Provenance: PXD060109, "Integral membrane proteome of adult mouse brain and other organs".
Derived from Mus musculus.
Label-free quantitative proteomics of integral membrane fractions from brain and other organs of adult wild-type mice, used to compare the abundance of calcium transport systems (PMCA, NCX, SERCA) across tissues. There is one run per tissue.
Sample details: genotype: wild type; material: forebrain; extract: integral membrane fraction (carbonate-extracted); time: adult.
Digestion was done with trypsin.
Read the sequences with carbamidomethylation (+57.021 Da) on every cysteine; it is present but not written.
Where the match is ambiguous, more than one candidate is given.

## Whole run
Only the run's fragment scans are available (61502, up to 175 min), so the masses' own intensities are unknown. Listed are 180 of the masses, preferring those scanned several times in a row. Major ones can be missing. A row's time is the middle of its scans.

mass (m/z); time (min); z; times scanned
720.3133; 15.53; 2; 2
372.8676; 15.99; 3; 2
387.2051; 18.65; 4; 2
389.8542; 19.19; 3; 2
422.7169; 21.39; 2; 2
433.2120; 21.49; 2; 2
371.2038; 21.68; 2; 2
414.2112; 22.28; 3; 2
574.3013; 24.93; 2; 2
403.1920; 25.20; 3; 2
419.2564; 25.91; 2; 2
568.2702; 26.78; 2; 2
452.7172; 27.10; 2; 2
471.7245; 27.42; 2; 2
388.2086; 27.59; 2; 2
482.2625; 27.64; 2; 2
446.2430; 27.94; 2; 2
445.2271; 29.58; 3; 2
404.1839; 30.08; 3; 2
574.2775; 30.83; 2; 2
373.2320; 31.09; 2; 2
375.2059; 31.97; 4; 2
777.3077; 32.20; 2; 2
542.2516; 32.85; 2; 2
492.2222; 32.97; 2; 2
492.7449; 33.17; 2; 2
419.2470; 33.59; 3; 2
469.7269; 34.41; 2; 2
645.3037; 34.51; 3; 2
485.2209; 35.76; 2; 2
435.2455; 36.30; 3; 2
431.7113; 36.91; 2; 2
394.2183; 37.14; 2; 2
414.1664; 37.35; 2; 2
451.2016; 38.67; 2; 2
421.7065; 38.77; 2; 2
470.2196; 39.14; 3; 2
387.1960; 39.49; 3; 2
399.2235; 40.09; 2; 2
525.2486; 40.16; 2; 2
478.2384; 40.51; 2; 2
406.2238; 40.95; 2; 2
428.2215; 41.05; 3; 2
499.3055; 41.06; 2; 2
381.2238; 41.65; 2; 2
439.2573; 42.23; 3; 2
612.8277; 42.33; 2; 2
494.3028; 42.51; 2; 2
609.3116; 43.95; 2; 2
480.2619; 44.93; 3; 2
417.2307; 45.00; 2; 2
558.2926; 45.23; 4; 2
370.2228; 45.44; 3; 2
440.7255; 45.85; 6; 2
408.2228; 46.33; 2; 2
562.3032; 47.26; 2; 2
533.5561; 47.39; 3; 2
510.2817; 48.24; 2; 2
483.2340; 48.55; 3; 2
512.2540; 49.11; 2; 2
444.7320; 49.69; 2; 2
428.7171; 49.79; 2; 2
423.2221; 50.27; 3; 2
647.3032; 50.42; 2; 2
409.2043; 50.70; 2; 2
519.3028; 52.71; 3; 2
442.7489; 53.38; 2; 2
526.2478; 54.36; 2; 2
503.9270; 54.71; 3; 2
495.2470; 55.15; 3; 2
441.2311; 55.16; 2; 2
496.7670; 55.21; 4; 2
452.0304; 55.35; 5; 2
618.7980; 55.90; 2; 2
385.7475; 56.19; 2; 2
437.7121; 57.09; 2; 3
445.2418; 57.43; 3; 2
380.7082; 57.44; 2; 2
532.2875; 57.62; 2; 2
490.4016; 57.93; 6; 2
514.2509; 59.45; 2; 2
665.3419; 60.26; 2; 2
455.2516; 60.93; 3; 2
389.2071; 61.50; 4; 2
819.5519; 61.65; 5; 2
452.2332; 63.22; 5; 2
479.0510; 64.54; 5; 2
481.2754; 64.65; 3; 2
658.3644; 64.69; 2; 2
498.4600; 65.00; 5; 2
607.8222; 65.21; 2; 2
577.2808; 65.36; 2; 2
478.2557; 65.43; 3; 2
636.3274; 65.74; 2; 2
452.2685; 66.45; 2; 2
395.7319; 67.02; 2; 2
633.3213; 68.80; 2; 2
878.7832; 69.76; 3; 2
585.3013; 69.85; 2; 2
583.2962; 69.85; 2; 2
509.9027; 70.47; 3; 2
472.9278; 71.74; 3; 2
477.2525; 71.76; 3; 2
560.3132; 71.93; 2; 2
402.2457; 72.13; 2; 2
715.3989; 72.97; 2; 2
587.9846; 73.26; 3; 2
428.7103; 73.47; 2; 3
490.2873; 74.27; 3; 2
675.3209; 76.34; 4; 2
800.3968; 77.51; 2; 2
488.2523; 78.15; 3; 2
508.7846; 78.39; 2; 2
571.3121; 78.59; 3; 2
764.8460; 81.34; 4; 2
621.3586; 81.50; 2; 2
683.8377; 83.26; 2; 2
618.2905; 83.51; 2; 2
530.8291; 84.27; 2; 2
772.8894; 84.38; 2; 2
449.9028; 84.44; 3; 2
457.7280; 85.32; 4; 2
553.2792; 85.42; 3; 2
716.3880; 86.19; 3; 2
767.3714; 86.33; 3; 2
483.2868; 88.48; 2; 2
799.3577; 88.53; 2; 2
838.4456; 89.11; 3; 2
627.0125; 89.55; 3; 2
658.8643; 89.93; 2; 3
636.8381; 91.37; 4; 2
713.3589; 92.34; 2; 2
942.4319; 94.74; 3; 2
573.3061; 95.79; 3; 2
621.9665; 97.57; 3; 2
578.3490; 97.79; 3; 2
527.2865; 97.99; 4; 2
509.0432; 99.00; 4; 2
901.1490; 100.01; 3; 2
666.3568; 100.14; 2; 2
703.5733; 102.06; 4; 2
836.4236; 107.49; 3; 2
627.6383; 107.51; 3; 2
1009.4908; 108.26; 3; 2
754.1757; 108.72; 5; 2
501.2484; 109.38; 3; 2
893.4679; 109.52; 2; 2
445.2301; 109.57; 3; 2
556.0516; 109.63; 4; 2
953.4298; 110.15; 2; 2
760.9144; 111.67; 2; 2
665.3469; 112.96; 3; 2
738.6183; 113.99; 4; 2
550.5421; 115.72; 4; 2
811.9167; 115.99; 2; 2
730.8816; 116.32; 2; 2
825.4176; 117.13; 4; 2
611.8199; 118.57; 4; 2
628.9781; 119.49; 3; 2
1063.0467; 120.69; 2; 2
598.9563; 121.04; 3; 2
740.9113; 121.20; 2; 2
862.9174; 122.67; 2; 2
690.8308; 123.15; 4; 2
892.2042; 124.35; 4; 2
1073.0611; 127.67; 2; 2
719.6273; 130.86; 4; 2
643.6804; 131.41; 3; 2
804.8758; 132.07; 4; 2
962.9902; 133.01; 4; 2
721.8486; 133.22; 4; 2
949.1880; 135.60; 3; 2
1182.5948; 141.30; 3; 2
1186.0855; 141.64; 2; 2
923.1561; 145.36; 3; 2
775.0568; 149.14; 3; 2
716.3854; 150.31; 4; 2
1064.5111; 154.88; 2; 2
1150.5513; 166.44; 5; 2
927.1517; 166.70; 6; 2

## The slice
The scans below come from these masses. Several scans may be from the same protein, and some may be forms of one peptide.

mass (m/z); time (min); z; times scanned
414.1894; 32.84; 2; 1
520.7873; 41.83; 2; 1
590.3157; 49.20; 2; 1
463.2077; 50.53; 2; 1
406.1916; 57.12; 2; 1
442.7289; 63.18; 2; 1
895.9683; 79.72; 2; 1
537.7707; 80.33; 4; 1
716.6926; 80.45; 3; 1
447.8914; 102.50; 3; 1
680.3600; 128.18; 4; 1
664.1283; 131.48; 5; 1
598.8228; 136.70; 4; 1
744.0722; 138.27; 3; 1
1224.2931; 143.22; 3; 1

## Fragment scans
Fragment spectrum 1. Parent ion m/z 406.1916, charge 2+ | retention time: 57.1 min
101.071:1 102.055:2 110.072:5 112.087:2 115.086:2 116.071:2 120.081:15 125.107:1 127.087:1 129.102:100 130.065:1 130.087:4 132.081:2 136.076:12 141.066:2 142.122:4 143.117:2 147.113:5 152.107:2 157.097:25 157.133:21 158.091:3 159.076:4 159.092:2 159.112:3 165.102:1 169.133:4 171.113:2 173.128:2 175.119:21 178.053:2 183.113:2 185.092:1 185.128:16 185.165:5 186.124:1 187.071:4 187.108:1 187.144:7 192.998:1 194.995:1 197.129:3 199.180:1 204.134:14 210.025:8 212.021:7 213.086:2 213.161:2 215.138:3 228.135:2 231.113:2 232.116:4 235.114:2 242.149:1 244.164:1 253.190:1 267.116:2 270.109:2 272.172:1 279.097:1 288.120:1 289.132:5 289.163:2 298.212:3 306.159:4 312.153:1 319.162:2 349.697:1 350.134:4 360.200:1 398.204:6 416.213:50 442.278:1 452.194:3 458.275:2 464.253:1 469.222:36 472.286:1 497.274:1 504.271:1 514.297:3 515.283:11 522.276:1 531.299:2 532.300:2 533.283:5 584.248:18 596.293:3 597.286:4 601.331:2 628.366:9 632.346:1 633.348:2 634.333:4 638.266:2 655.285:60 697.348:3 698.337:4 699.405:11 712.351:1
First choice: GVADYMR
Match confidence: 98%
Close rivals: none in contention
Source protein: BTB/POZ domain-containing protein 17 (Btbd17, Q9DB72)
Assigned peaks: 129.102 a2, 655.285 y5, 469.222 y3, 157.097 b2, 175.119 y1, 584.248 y4, 136.076 immonium Y, 289.132 y2-NH3, 350.134 internal-ADY, 159.076 internal-AD-CO, 306.159 y2, 187.071 internal-AD, 158.091 y1-NH3, 452.194 y3-NH3, 143.117 internal-VA-CO, 228.135 b3, 112.087 immonium R-NH3, 638.266 y5-NH3, 171.113 internal-VA, 279.097 internal-DY

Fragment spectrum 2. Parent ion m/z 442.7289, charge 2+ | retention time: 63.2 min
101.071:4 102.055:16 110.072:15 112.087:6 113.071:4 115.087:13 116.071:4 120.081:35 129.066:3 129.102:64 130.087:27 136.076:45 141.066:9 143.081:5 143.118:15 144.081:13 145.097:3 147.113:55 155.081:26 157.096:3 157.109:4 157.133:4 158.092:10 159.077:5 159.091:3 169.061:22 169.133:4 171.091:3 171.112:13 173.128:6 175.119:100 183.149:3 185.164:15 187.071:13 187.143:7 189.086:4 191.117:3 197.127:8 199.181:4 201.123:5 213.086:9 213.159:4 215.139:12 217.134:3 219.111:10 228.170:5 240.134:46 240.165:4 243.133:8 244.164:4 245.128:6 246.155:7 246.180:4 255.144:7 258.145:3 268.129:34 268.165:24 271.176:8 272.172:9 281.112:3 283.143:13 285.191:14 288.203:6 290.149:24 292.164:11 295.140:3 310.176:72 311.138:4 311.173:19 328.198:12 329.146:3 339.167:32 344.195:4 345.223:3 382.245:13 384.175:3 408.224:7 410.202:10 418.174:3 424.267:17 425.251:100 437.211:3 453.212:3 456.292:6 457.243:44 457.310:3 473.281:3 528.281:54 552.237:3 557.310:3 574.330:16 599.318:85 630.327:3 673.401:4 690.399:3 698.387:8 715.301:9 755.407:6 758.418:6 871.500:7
First choice: EGVAAFYK
Match confidence: 99%
Close rivals: none in contention
Source protein: Mitochondrial adenyl nucleotide antiporter SLC25A25 (Slc25a25, A2ASZ8)
Assigned peaks: 599.318 y5, 310.176 y2, 129.102 y1-H2O, 147.113 y1, 528.281 y4, 136.076 immonium Y, 457.243 y3, 120.081 immonium F, 268.129 b3-H2O, 339.167 b4-H2O, 130.087 y1-NH3, 290.149 internal-AAF, 169.061 b2-H2O, 102.055 a1, 187.071 b2, 292.164 y2-H2O, 410.202 b5-H2O, 698.387 y6, 755.407 y7, 159.077 a2, 453.212 internal-AAFY, 258.145 a3

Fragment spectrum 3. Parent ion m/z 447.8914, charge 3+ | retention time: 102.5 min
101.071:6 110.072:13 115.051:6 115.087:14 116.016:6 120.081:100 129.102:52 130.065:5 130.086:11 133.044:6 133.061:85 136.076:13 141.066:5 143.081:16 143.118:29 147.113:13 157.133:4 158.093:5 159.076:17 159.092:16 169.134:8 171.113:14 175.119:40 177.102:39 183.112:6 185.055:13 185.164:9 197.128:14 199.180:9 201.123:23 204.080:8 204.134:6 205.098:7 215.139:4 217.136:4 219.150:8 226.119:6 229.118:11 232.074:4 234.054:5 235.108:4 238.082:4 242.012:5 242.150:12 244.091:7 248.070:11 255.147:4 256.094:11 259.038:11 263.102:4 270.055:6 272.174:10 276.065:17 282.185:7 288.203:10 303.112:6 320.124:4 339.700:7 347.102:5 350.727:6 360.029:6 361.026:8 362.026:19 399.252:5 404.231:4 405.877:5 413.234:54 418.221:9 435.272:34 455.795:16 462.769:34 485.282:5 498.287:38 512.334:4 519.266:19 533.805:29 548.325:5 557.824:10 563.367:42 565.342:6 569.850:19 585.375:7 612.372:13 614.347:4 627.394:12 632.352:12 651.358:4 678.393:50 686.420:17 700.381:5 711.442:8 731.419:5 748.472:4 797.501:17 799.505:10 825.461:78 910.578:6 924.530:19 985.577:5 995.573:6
First choice: DCAAVFDKFIR
Match confidence: 99%
Close rivals: none in contention
Source protein: BTB/POZ domain-containing protein 17 (Btbd17, Q9DB72)
Assigned peaks: 120.081 immonium F, 825.461 y6, 413.234 y6 2+, 678.393 y5, 563.367 y4, 175.119 y1, 498.287 y8 2+, 462.769 y7 2+, 435.272 y3, 143.118 internal-AV-CO, 533.805 y9 2+, 924.530 y7, 276.065 b2, 143.081 internal-AA, 171.113 internal-AV, 115.087 internal-AA-CO, 242.150 internal-AAV, 248.070 a2, 288.203 y2, 204.080 internal-CA-CO, 282.185 y4 2+, 339.700 y5 2+, 133.044 immonium C(cam), 995.573 y8, 303.112 internal-CAA, 347.102 b3, 158.093 y1-NH3, 404.231 y6-H2O 2+, 263.102 internal-FD, 232.074 internal-CA, 235.108 internal-FD-CO

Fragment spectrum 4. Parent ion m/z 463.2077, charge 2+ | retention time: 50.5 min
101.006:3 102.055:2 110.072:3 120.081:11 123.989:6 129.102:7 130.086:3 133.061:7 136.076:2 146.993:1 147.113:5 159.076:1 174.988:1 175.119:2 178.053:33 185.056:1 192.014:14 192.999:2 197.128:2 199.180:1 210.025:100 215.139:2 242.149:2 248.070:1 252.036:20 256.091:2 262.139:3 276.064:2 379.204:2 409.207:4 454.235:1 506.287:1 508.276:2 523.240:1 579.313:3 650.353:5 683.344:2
Relative to scan 3, the neutral mass is about 416.25 Da lighter. The peaks in common include that scan's b2. Moved by the same mass: that scan's y4 to 147.113 (y1 here), y5 to 262.139 (y2 here), y6 to 409.207 (y3 here), y7 to 508.276 (y4 here), y8 to 579.313 (y5 here).
First choice: DCAAVFDK
Match confidence: 90%
Close rivals: none in contention
Source protein: BTB/POZ domain-containing protein 17 (Btbd17, Q9DB72)
Assigned peaks: 120.081 immonium F, 129.102 y1-H2O, 147.113 y1, 650.353 y6, 409.207 y3, 130.086 y1-NH3, 579.313 y5, 262.139 y2, 276.064 b2, 508.276 y4, 248.070 a2

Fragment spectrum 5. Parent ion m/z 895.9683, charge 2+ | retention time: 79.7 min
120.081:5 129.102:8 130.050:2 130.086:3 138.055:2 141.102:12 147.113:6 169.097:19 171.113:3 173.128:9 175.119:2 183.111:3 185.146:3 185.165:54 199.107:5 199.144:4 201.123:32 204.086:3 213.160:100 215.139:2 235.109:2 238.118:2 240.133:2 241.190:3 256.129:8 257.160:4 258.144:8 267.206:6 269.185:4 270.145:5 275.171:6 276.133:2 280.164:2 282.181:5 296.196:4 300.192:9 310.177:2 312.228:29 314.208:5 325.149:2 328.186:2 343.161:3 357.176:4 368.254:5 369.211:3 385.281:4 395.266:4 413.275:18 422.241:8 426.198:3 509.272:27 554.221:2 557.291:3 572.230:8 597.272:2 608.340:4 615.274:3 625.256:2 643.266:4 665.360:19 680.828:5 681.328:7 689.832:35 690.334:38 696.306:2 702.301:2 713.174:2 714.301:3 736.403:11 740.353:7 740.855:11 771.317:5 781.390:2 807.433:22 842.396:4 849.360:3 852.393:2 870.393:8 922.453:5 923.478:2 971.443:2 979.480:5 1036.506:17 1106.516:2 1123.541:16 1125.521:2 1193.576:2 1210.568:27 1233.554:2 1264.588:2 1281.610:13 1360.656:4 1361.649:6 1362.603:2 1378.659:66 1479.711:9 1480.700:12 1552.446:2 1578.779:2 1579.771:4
First choice: LVVTPASSGGDAAGVSFQK
Match confidence: 99%
Close rivals: none in contention
Source protein: BTB/POZ domain-containing protein 17 (Btbd17, Q9DB72)
Assigned peaks: 213.160 b2, 1378.659 y15, 185.165 a2, 690.334 y15 2+ isotope, 689.832 y15 2+, 201.123 internal-VT, 312.228 b3, 509.272 y4, 1210.568 y13, 807.433 y8, 665.360 y6, 169.097 internal-PA, 413.275 b4, 1036.506 y11, 1123.541 y12, 1281.610 y14, 141.102 internal-PA-CO, 740.855 y16 2+ isotope, 736.403 y7, 1479.711 y16, 300.192 internal-VVT, 173.128 internal-VT-CO, 129.102 y1-H2O, 258.144 y2-NH3, 422.241 y3, 256.129 internal-PAS, 681.328 y15-H2O 2+ isotope, 740.353 y16 2+, 147.113 y1, 1361.649 y15-H2O isotope, 275.171 y2, 680.828 y15-H2O 2+, 979.480 y10, 270.145 internal-TPA, 282.181 internal-VVT-H2O, 120.081 immonium F, 199.107 internal-TP, 922.453 y9, 395.266 b4-H2O, 608.340 y5, 199.144 internal-VV, 1360.656 y15-H2O, 257.160 y2-H2O, 357.176 internal-TPAS, 385.281 a4, 369.211 internal-VTPA, 171.113 internal-TP-CO, 130.086 y1-NH3, 183.111 internal-VT-H2O, 343.161 internal-PASS, 597.272 y13-NH3 2+, 276.133 internal-FQ, 235.109 internal-SF, 1106.516 y12-NH3, 1264.588 y14-NH3, 1578.779 y17, 238.118 internal-PAS-H2O

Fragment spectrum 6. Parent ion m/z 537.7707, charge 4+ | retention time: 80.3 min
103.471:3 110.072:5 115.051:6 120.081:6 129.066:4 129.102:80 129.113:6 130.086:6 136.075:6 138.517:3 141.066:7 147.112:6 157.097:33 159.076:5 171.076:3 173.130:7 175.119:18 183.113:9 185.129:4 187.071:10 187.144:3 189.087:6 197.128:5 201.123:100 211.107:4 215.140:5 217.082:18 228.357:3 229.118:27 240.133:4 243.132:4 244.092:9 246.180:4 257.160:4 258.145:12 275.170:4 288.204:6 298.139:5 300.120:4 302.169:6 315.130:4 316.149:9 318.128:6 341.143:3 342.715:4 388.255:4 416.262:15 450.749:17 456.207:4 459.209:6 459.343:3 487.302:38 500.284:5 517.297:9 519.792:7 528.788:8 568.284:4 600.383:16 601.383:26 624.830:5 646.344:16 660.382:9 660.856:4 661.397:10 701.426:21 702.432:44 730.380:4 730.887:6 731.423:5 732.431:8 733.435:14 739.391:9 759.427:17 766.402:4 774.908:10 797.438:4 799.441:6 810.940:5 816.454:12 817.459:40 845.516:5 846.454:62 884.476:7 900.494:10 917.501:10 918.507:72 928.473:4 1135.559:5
First choice: ADVGGEAAGTAINHSHMLLQR
Match confidence: 90%
Close rivals: none in contention
Source protein: BTB/POZ domain-containing protein 17 (Btbd17, Q9DB72)
Assigned peaks: 175.119 y1, 416.262 y3, 258.145 a3, 187.071 b2, 774.908 y14 2+, 660.382 y5, 739.391 y13 2+, 884.476 y7, 129.113 immonium R, 730.887 y13-NH3 2+, 624.830 y10 2+, 110.072 immonium H, 1135.559 y9, 159.076 a2, 730.380 y13-H2O 2+, 766.402 y14-NH3 2+, 568.284 y9 2+, 797.438 y6
Likely also present: GVTDTLAQIR, 2+, precursor 537.30. Ions: 157.097 b2, 288.204 y2, 600.383 y5, 701.426 y6, 816.454 y7, 917.501 y8

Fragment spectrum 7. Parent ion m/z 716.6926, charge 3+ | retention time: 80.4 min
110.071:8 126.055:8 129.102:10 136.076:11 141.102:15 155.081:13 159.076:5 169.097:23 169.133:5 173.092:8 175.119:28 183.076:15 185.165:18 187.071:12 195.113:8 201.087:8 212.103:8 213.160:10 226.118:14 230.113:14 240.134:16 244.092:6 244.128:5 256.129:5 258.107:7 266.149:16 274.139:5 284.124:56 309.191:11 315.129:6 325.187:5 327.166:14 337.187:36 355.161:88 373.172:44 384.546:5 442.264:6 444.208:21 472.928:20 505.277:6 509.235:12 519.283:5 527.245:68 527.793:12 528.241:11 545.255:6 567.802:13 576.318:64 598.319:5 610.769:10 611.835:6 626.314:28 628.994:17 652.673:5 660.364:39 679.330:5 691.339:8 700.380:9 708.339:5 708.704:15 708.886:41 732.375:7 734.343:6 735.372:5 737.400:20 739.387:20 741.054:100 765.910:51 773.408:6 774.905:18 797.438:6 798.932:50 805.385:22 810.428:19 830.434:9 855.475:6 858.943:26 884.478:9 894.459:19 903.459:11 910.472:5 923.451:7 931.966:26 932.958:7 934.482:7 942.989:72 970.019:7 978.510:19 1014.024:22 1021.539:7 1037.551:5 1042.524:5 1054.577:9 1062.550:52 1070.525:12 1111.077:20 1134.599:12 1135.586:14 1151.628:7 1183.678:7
Same neutral mass as scan 6, in a different charge state and at about the same time. Recurring here: scan 6's b2, y1, y6, y7, y13 2+ and y14 2+.
First choice: ADVGGEAAGTAINHSHMLLQR
Match confidence: 99%
Close rivals: none in contention
Source protein: BTB/POZ domain-containing protein 17 (Btbd17, Q9DB72)
Assigned peaks: 765.910 y14-H2O 2+, 660.364 y11 2+, 175.119 y1, 931.966 y18 2+, 739.387 y13 2+, 810.428 y15 2+, 894.459 y17-H2O 2+, 774.905 y14 2+, 1135.586 y9, 187.071 b2, 903.459 y17 2+, 884.478 y7, 110.071 immonium H, 923.451 b19 2+, 1021.539 y8, 797.438 y6, 159.076 a2

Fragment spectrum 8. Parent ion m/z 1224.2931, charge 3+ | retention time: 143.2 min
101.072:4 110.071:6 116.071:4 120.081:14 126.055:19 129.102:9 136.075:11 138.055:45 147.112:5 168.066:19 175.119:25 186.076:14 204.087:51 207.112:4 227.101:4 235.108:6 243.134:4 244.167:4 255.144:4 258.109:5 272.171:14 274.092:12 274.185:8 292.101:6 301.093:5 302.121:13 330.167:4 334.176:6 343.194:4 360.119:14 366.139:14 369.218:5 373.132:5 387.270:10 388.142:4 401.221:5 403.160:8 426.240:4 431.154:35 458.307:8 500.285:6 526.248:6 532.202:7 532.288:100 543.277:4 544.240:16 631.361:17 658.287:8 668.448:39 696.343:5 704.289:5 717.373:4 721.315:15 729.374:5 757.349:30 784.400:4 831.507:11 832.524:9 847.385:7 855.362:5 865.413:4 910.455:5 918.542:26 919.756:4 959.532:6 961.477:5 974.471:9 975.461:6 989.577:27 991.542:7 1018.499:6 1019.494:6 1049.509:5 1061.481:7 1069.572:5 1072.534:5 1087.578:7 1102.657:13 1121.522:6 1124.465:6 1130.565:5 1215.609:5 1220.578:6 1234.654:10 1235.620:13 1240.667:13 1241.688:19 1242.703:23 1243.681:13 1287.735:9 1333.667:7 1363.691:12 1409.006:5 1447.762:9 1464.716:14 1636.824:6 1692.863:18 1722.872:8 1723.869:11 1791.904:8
First choice: YAVNSADPGVFVLLACGTISSTCGQLASYPLALVR
Match confidence: 99%
Close rivals: none in contention
Source protein: Mitochondrial adenyl nucleotide antiporter SLC25A25 (Slc25a25, A2ASZ8)
Assigned peaks: 668.448 y6, 989.577 y9, 918.542 y8, 175.119 y1, 721.315 b7, 120.081 immonium F, 1102.657 y10, 136.075 immonium Y, 1723.869 y16 isotope, 831.507 y7, 387.270 y3, 1447.762 y13, 974.471 b10, 1287.735 y12, 1722.872 y16, 458.307 y4, 274.185 y2, 1333.667 b13, 235.108 b2, 500.285 internal-PGVFV, 334.176 b3, 1121.522 b11, 1220.578 b12, 704.289 b7-NH3, 207.112 a2, 388.142 internal-NSAD, 101.072 immonium Q

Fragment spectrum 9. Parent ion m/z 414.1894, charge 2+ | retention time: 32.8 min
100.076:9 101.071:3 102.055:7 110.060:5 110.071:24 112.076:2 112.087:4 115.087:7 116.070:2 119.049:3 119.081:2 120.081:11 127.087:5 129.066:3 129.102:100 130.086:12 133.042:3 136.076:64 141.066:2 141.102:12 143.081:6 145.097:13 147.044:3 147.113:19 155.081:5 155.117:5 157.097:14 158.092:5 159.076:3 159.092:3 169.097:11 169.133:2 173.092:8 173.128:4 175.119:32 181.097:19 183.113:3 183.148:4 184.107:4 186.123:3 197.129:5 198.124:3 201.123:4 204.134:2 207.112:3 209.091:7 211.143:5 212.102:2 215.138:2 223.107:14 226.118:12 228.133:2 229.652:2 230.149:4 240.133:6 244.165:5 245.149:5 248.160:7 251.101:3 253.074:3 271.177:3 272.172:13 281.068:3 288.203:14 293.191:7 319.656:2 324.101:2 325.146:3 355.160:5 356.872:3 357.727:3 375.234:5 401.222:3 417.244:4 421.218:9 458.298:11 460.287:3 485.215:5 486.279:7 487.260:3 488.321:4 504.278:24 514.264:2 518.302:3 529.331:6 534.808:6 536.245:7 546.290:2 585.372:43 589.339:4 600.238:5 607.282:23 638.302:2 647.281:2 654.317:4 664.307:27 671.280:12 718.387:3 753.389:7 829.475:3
Relative to scan 1, this peptide measures about 16.00 Da heavier. Shared peaks include scan 1's b2, b3 and y1. Shifted by that mass: that scan's y3 to 485.215, y4 to 600.238, y5 to 671.280.
First choice: GVADYM[Oxidation]R
Match confidence: 95%
Close rivals: none in contention
Source protein: BTB/POZ domain-containing protein 17 (Btbd17, Q9DB72)
Assigned peaks: 129.102 a2, 136.076 immonium Y, 175.119 y1, 607.282 y5-CH4SO, 157.097 b2, 671.280 y5, 421.218 y3-CH4SO, 536.245 y4-CH4SO, 485.215 y3, 600.238 y4, 158.092 y1-NH3, 112.087 immonium R-NH3, 325.146 b4-H2O, 228.133 b3

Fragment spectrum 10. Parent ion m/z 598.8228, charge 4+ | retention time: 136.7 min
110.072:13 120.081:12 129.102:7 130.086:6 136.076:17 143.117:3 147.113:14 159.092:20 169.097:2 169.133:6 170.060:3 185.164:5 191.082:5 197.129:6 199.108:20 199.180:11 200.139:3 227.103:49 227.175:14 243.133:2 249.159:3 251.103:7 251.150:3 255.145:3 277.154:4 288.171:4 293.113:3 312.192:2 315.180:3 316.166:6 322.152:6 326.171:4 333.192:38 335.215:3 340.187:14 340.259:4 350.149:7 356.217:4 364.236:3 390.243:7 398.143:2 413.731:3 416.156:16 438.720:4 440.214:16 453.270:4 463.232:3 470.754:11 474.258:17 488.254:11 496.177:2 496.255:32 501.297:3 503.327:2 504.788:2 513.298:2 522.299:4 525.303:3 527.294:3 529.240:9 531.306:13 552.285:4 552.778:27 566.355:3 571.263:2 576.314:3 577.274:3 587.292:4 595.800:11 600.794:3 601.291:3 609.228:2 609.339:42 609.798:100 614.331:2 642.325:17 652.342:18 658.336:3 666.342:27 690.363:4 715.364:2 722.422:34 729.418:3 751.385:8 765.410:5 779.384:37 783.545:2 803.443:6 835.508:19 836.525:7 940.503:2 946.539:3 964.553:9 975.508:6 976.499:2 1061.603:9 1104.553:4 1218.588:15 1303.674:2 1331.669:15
First choice: DYHLLHPVENIPEIILYWK
Match confidence: 99%
Close rivals: none in contention
Source protein: Mitochondrial adenyl nucleotide antiporter SLC25A25 (Slc25a25, A2ASZ8)
Assigned peaks: 609.798 b10 2+, 227.103 internal-PE, 609.339 y4, 333.192 y2, 779.384 b6, 722.422 y5, 496.255 y3, 666.342 b11 2+, 552.778 b9 2+, 199.108 internal-PE-CO, 159.092 immonium W, 835.508 y6, 136.076 immonium Y, 642.325 b5, 416.156 b3, 440.214 internal-PVEN, 1218.588 b10, 1331.669 b11, 340.187 internal-IPE, 227.175 internal-LL, 147.113 y1, 531.306 y8 2+, 110.072 immonium H, 488.254 b8 2+, 199.180 internal-LL-CO, 529.240 b4, 964.553 y7, 1061.603 y8, 751.385 a6, 129.102 y1-H2O, 350.149 internal-YW, 251.103 a2, 130.086 y1-NH3, 316.166 y2-NH3, 169.133 internal-PV-CO, 975.508 b8, 197.129 internal-PV, 277.154 internal-LY, 340.259 internal-IIL, 453.270 internal-IPEI, 356.217 internal-EII, 1104.553 b9, 326.171 internal-PVE, 438.720 b7 2+, 522.299 y8-H2O 2+, 601.291 b10-NH3 2+, 249.159 internal-LY-CO, 315.180 y2-H2O, 527.294 internal-YHLL, 600.794 b10-H2O 2+, 463.232 internal-LYW, 576.314 internal-ILYW, 364.236 internal-HLL, 566.355 internal-PEIIL, 251.150 internal-HL, 946.539 y7-H2O, 729.418 internal-PEIILY, 501.297 internal-HLLH, 398.143 b3-H2O, 1303.674 a11, 940.503 b16-NH3 2+, 243.133 internal-EI, 503.327 internal-IILY, 614.331 a5

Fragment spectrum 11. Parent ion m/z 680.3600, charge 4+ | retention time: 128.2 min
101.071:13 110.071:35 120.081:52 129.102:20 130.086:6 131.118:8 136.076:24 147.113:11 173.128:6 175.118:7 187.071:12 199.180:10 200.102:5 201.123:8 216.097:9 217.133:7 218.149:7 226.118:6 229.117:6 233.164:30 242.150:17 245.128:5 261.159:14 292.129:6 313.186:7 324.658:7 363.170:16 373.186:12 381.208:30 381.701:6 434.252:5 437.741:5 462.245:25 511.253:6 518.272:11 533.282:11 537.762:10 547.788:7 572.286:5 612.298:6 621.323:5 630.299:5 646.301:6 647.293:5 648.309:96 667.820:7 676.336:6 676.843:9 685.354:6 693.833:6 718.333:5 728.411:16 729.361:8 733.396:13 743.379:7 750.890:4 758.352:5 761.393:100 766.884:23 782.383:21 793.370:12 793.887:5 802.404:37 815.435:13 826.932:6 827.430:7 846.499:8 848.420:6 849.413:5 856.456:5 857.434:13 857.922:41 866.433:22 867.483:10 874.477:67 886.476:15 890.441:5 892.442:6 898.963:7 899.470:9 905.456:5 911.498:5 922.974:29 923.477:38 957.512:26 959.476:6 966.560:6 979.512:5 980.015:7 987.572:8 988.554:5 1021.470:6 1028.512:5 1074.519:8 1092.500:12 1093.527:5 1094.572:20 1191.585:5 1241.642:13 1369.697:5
First choice: HGPAVADLLLQAYQFHAASPLHYAK
Match confidence: 99%
Close rivals: none in contention
Source protein: BTB/POZ domain-containing protein 17 (Btbd17, Q9DB72)
Assigned peaks: 761.393 b8, 648.309 b7, 874.477 b9, 120.081 immonium F, 857.922 y15-NH3 2+, 923.477 y16 2+ isotope, 802.404 y14 2+, 110.071 immonium H, 381.208 y3, 922.974 y16 2+, 957.512 y9, 462.245 b5, 136.076 immonium Y, 766.884 y13 2+, 866.433 y15 2+, 129.102 y1-H2O, 1094.572 y10, 242.150 internal-LQ, 728.411 y6, 886.476 y8, 101.071 immonium Q, 857.434 y15-H2O 2+, 1241.642 y11, 815.435 y7, 733.396 a8, 187.071 internal-AD, 518.272 y4, 147.113 y1, 533.282 b6, 676.843 y12-NH3 2+, 201.123 y2-NH3, 547.788 y10 2+, 743.379 b8-H2O, 324.658 b7 2+, 218.149 y2, 980.015 y17 2+ isotope, 313.186 internal-LQA, 226.118 internal-GPA, 292.129 internal-YQ, 685.354 y12 2+, 130.086 y1-NH3, 229.117 internal-DL, 621.323 y11 2+, 630.299 b7-H2O, 437.741 b9 2+, 793.887 y14-NH3 2+, 434.252 a5, 856.456 b9-H2O, 979.512 y17 2+, 1369.697 y12, 200.102 internal-QA

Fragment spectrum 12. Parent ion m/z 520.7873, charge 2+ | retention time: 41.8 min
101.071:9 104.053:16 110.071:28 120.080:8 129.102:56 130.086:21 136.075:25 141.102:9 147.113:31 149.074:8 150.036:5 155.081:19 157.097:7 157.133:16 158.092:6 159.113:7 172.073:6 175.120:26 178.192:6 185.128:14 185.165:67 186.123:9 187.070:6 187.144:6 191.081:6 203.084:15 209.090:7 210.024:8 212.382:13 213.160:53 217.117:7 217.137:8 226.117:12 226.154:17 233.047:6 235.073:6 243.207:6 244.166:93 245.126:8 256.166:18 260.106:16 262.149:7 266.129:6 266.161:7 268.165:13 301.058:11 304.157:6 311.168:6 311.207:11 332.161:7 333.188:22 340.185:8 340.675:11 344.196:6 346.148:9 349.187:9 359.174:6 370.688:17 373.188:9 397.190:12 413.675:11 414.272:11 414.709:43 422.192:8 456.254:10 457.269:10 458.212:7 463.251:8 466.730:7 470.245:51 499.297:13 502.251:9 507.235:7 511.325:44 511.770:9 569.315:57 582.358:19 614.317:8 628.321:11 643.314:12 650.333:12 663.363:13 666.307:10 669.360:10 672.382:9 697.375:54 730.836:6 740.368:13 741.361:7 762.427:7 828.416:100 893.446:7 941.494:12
First choice: VLMQVHASR
Match confidence: 99%
Close rivals: none in contention
Source protein: Mitochondrial adenyl nucleotide antiporter SLC25A25 (Slc25a25, A2ASZ8)
Assigned peaks: 828.416 y7, 185.165 a2, 569.315 y5, 697.375 y6, 213.160 b2, 470.245 y4, 414.709 y7 2+, 110.071 immonium H, 175.120 y1, 333.188 y3, 104.053 immonium M, 941.494 y8, 340.675 y6-NH3 2+, 101.071 immonium Q, 349.187 y6 2+, 373.188 internal-LMQ, 245.126 y2-NH3, 340.185 y6-H2O 2+, 262.149 y2, 344.196 b3, 158.092 y1-NH3, 359.174 internal-MQV

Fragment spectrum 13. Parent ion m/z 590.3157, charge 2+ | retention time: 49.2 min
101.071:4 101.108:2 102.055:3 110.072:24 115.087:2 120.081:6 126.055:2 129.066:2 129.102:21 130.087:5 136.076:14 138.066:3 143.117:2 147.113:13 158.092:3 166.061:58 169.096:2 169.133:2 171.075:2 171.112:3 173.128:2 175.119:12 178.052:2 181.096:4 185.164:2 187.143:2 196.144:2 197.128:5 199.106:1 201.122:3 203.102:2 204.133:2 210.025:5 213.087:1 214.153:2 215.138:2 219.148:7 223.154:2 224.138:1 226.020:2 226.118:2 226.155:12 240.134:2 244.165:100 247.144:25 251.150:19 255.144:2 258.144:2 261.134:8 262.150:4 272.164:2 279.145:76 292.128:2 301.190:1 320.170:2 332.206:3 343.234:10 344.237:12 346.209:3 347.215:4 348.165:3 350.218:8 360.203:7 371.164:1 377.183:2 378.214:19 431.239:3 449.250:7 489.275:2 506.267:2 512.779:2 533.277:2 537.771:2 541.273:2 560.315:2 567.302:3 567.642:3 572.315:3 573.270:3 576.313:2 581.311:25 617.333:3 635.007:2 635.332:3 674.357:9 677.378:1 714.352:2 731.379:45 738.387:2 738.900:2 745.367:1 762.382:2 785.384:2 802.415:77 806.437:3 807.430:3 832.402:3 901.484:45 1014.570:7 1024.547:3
First choice: [Formyl]-HLVAGGGAGAVSR
Match confidence: 85%
Close rivals: none in contention
Source protein: Mitochondrial adenyl nucleotide antiporter SLC25A25 (Slc25a25, A2ASZ8)
Assigned peaks: 802.415 y10, 279.145 b2, 166.061 b1, 901.484 y11, 731.379 y9, 581.311 parent-H2O 2+, 110.072 immonium H, 378.214 b3, 251.150 a2, 175.119 y1, 674.357 y8, 261.134 b2-H2O, 350.218 a3, 1014.570 y12, 449.250 b4, 360.203 b3-H2O, 101.071 internal-AG-CO, 262.150 y2, 171.112 internal-VA, 617.333 y7, 138.066 a1, 158.092 y1-NH3, 431.239 b4-H2O, 143.117 internal-VA-CO, 489.275 y5, 129.066 internal-AG, 785.384 y10-NH3, 714.352 y9-NH3, 560.315 y6, 240.134 internal-AVS-H2O, 258.144 internal-AVS, 506.267 b5

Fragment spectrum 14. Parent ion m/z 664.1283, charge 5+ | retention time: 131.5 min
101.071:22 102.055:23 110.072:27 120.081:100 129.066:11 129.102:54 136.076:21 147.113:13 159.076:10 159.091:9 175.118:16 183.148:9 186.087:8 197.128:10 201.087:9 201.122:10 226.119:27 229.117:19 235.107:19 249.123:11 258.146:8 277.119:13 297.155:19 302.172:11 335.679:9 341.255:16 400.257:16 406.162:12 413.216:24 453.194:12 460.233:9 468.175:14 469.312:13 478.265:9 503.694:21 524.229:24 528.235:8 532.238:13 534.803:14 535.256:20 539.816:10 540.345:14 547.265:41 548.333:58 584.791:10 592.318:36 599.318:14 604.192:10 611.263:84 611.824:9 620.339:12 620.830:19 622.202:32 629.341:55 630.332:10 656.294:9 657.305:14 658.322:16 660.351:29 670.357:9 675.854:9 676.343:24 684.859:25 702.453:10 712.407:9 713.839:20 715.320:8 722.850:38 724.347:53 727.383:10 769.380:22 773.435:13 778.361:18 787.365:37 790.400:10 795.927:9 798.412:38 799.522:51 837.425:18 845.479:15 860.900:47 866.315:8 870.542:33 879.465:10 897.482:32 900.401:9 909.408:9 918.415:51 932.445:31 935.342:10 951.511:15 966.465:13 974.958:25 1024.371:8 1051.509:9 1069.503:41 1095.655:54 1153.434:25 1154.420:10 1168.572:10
First choice: KIVQAGDKDLDGQLDFEEFVHYLQDHEK
Match confidence: 99%
Close rivals: none in contention
Source protein: Mitochondrial adenyl nucleotide antiporter SLC25A25 (Slc25a25, A2ASZ8)
Assigned peaks: 120.081 immonium F, 129.102 y1-H2O, 918.415 y14 2+, 860.900 y13 2+, 547.265 internal-FVHY, 1069.503 y8, 722.850 y11 2+, 787.365 y12 2+, 592.318 b11 2+, 932.445 y7, 110.072 immonium H, 974.958 y15 2+, 684.859 b13 2+, 676.343 b13-NH3 2+, 413.216 y3, 102.055 immonium E, 101.071 immonium Q, 769.380 y6, 136.076 immonium Y, 535.256 y8 2+, 713.839 y11-H2O 2+, 620.830 b12 2+, 778.361 y12-H2O 2+, 341.255 b3, 658.322 y10 2+, 534.803 b10 2+, 540.345 b5, 469.312 b4, 147.113 y1, 406.162 internal-FEE, 584.791 y9 2+, 790.400 b15-NH3 2+, 1168.572 y9, 712.407 b7, 675.854 b13-H2O 2+, 611.824 b12-H2O 2+, 1051.509 y8-H2O, 478.265 b9 2+, 909.408 y14-H2O 2+, 656.294 y5, 528.235 y4, 258.146 y2-H2O
Likely also present: M[Oxidation]EDTEPFSAELLSAMM[Oxidation]R, 3+, precursor 663.96. Ions: 175.118 y1, 453.194 y3, 524.229 y4, 611.263 y5, 622.202 b5, 724.347 y6, 837.425 y7, 1153.434 b10

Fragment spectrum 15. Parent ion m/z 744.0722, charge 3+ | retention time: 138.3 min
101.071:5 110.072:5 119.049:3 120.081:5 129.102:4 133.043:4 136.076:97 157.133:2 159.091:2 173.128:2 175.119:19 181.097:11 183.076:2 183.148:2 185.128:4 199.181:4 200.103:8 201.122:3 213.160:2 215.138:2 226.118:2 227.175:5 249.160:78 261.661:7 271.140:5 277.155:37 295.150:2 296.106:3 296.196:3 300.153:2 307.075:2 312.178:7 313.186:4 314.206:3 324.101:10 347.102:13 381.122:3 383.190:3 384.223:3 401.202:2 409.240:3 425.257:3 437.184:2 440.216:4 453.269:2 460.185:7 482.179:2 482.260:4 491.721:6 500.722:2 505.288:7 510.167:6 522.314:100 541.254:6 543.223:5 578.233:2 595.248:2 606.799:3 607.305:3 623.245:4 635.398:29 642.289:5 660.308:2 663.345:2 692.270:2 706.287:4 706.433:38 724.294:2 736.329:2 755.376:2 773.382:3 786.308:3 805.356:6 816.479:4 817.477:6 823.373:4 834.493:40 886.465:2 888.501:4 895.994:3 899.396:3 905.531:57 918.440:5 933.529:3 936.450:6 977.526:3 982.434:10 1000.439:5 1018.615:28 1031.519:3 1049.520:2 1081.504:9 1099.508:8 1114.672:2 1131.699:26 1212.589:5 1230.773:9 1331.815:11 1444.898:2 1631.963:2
First choice: YLYCGELTVLLAQAIPLHR
Match confidence: 99%
Close rivals: none in contention
Source protein: BTB/POZ domain-containing protein 17 (Btbd17, Q9DB72)
Assigned peaks: 522.314 y4, 136.076 immonium Y, 249.160 a2, 905.531 y8, 834.493 y7, 706.433 y6, 277.155 b2, 635.398 y5, 1018.615 y9, 1131.699 y10, 175.119 y1, 347.102 internal-CGE, 1331.815 y12, 982.434 b8-H2O, 324.101 internal-YC, 1230.773 y11, 1081.504 b9-H2O, 1099.508 b9, 200.103 internal-AQ, 460.185 internal-CGEL, 505.288 y4-NH3, 312.178 y2, 261.661 y4 2+, 510.167 internal-YCGE, 1212.589 b10, 227.175 internal-LL, 1000.439 b8, 271.140 internal-AQA, 110.072 immonium H, 101.071 immonium Q, 199.181 internal-LL-CO, 888.501 y8-NH3, 185.128 internal-LA, 313.186 internal-LAQ, 133.043 immonium C(cam), 440.216 b3, 409.240 y7-NH3 2+, 314.206 internal-LTV, 786.308 b6, 201.122 internal-TV, 977.526 y17 2+, 296.196 internal-LTV-H2O, 425.257 y3, 899.396 b7, 296.106 internal-YC-CO, 381.122 internal-YCG, 384.223 internal-LAQA, 895.994 y16 2+, 1444.898 y13, 453.269 y8 2+, 295.150 y2-NH3, 300.153 internal-GEL, 437.184 internal-LYC, 157.133 internal-LA-CO, 401.202 internal-GELT, 1114.672 y10-NH3, 215.138 internal-LT, 173.128 internal-TV-CO, 213.160 internal-VL

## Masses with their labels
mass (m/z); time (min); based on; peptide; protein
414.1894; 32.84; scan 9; GVADYM[Oxidation]R; Btbd17
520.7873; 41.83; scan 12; VLMQVHASR; Slc25a25
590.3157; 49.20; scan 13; [Formyl]-HLVAGGGAGAVSR; Slc25a25
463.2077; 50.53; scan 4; DCAAVFDK; Btbd17
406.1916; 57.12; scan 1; GVADYMR; Btbd17
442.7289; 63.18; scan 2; EGVAAFYK; Slc25a25
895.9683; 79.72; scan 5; LVVTPASSGGDAAGVSFQK; Btbd17
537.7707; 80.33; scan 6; ADVGGEAAGTAINHSHMLLQR; Btbd17
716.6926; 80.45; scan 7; ADVGGEAAGTAINHSHMLLQR; Btbd17
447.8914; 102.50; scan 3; DCAAVFDKFIR; Btbd17
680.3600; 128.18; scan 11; HGPAVADLLLQAYQFHAASPLHYAK; Btbd17
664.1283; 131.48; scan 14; KIVQAGDKDLDGQLDFEEFVHYLQDHEK; Slc25a25
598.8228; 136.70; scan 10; DYHLLHPVENIPEIILYWK; Slc25a25
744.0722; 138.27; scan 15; YLYCGELTVLLAQAIPLHR; Btbd17
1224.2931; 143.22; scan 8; YAVNSADPGVFVLLACGTISSTCGQLASYPLALVR; Slc25a25

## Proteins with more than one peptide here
- Scans 1, 3, 4, 5, 6, 7, 9, 11 and 15: 7 peptides of BTB/POZ domain-containing protein 17 (Btbd17, Q9DB72). These scans cover residues 32-52, 111-140, 153-159, 278-302 and 393-411 of its 478 residues.
- Scans 2, 8, 10, 12, 13 and 14: 6 peptides of Mitochondrial adenyl nucleotide antiporter SLC25A25 (Slc25a25, A2ASZ8). These scans cover residues 54-81, 141-159, 189-201, 212-220, 330-337 and 368-402 of its 469 residues.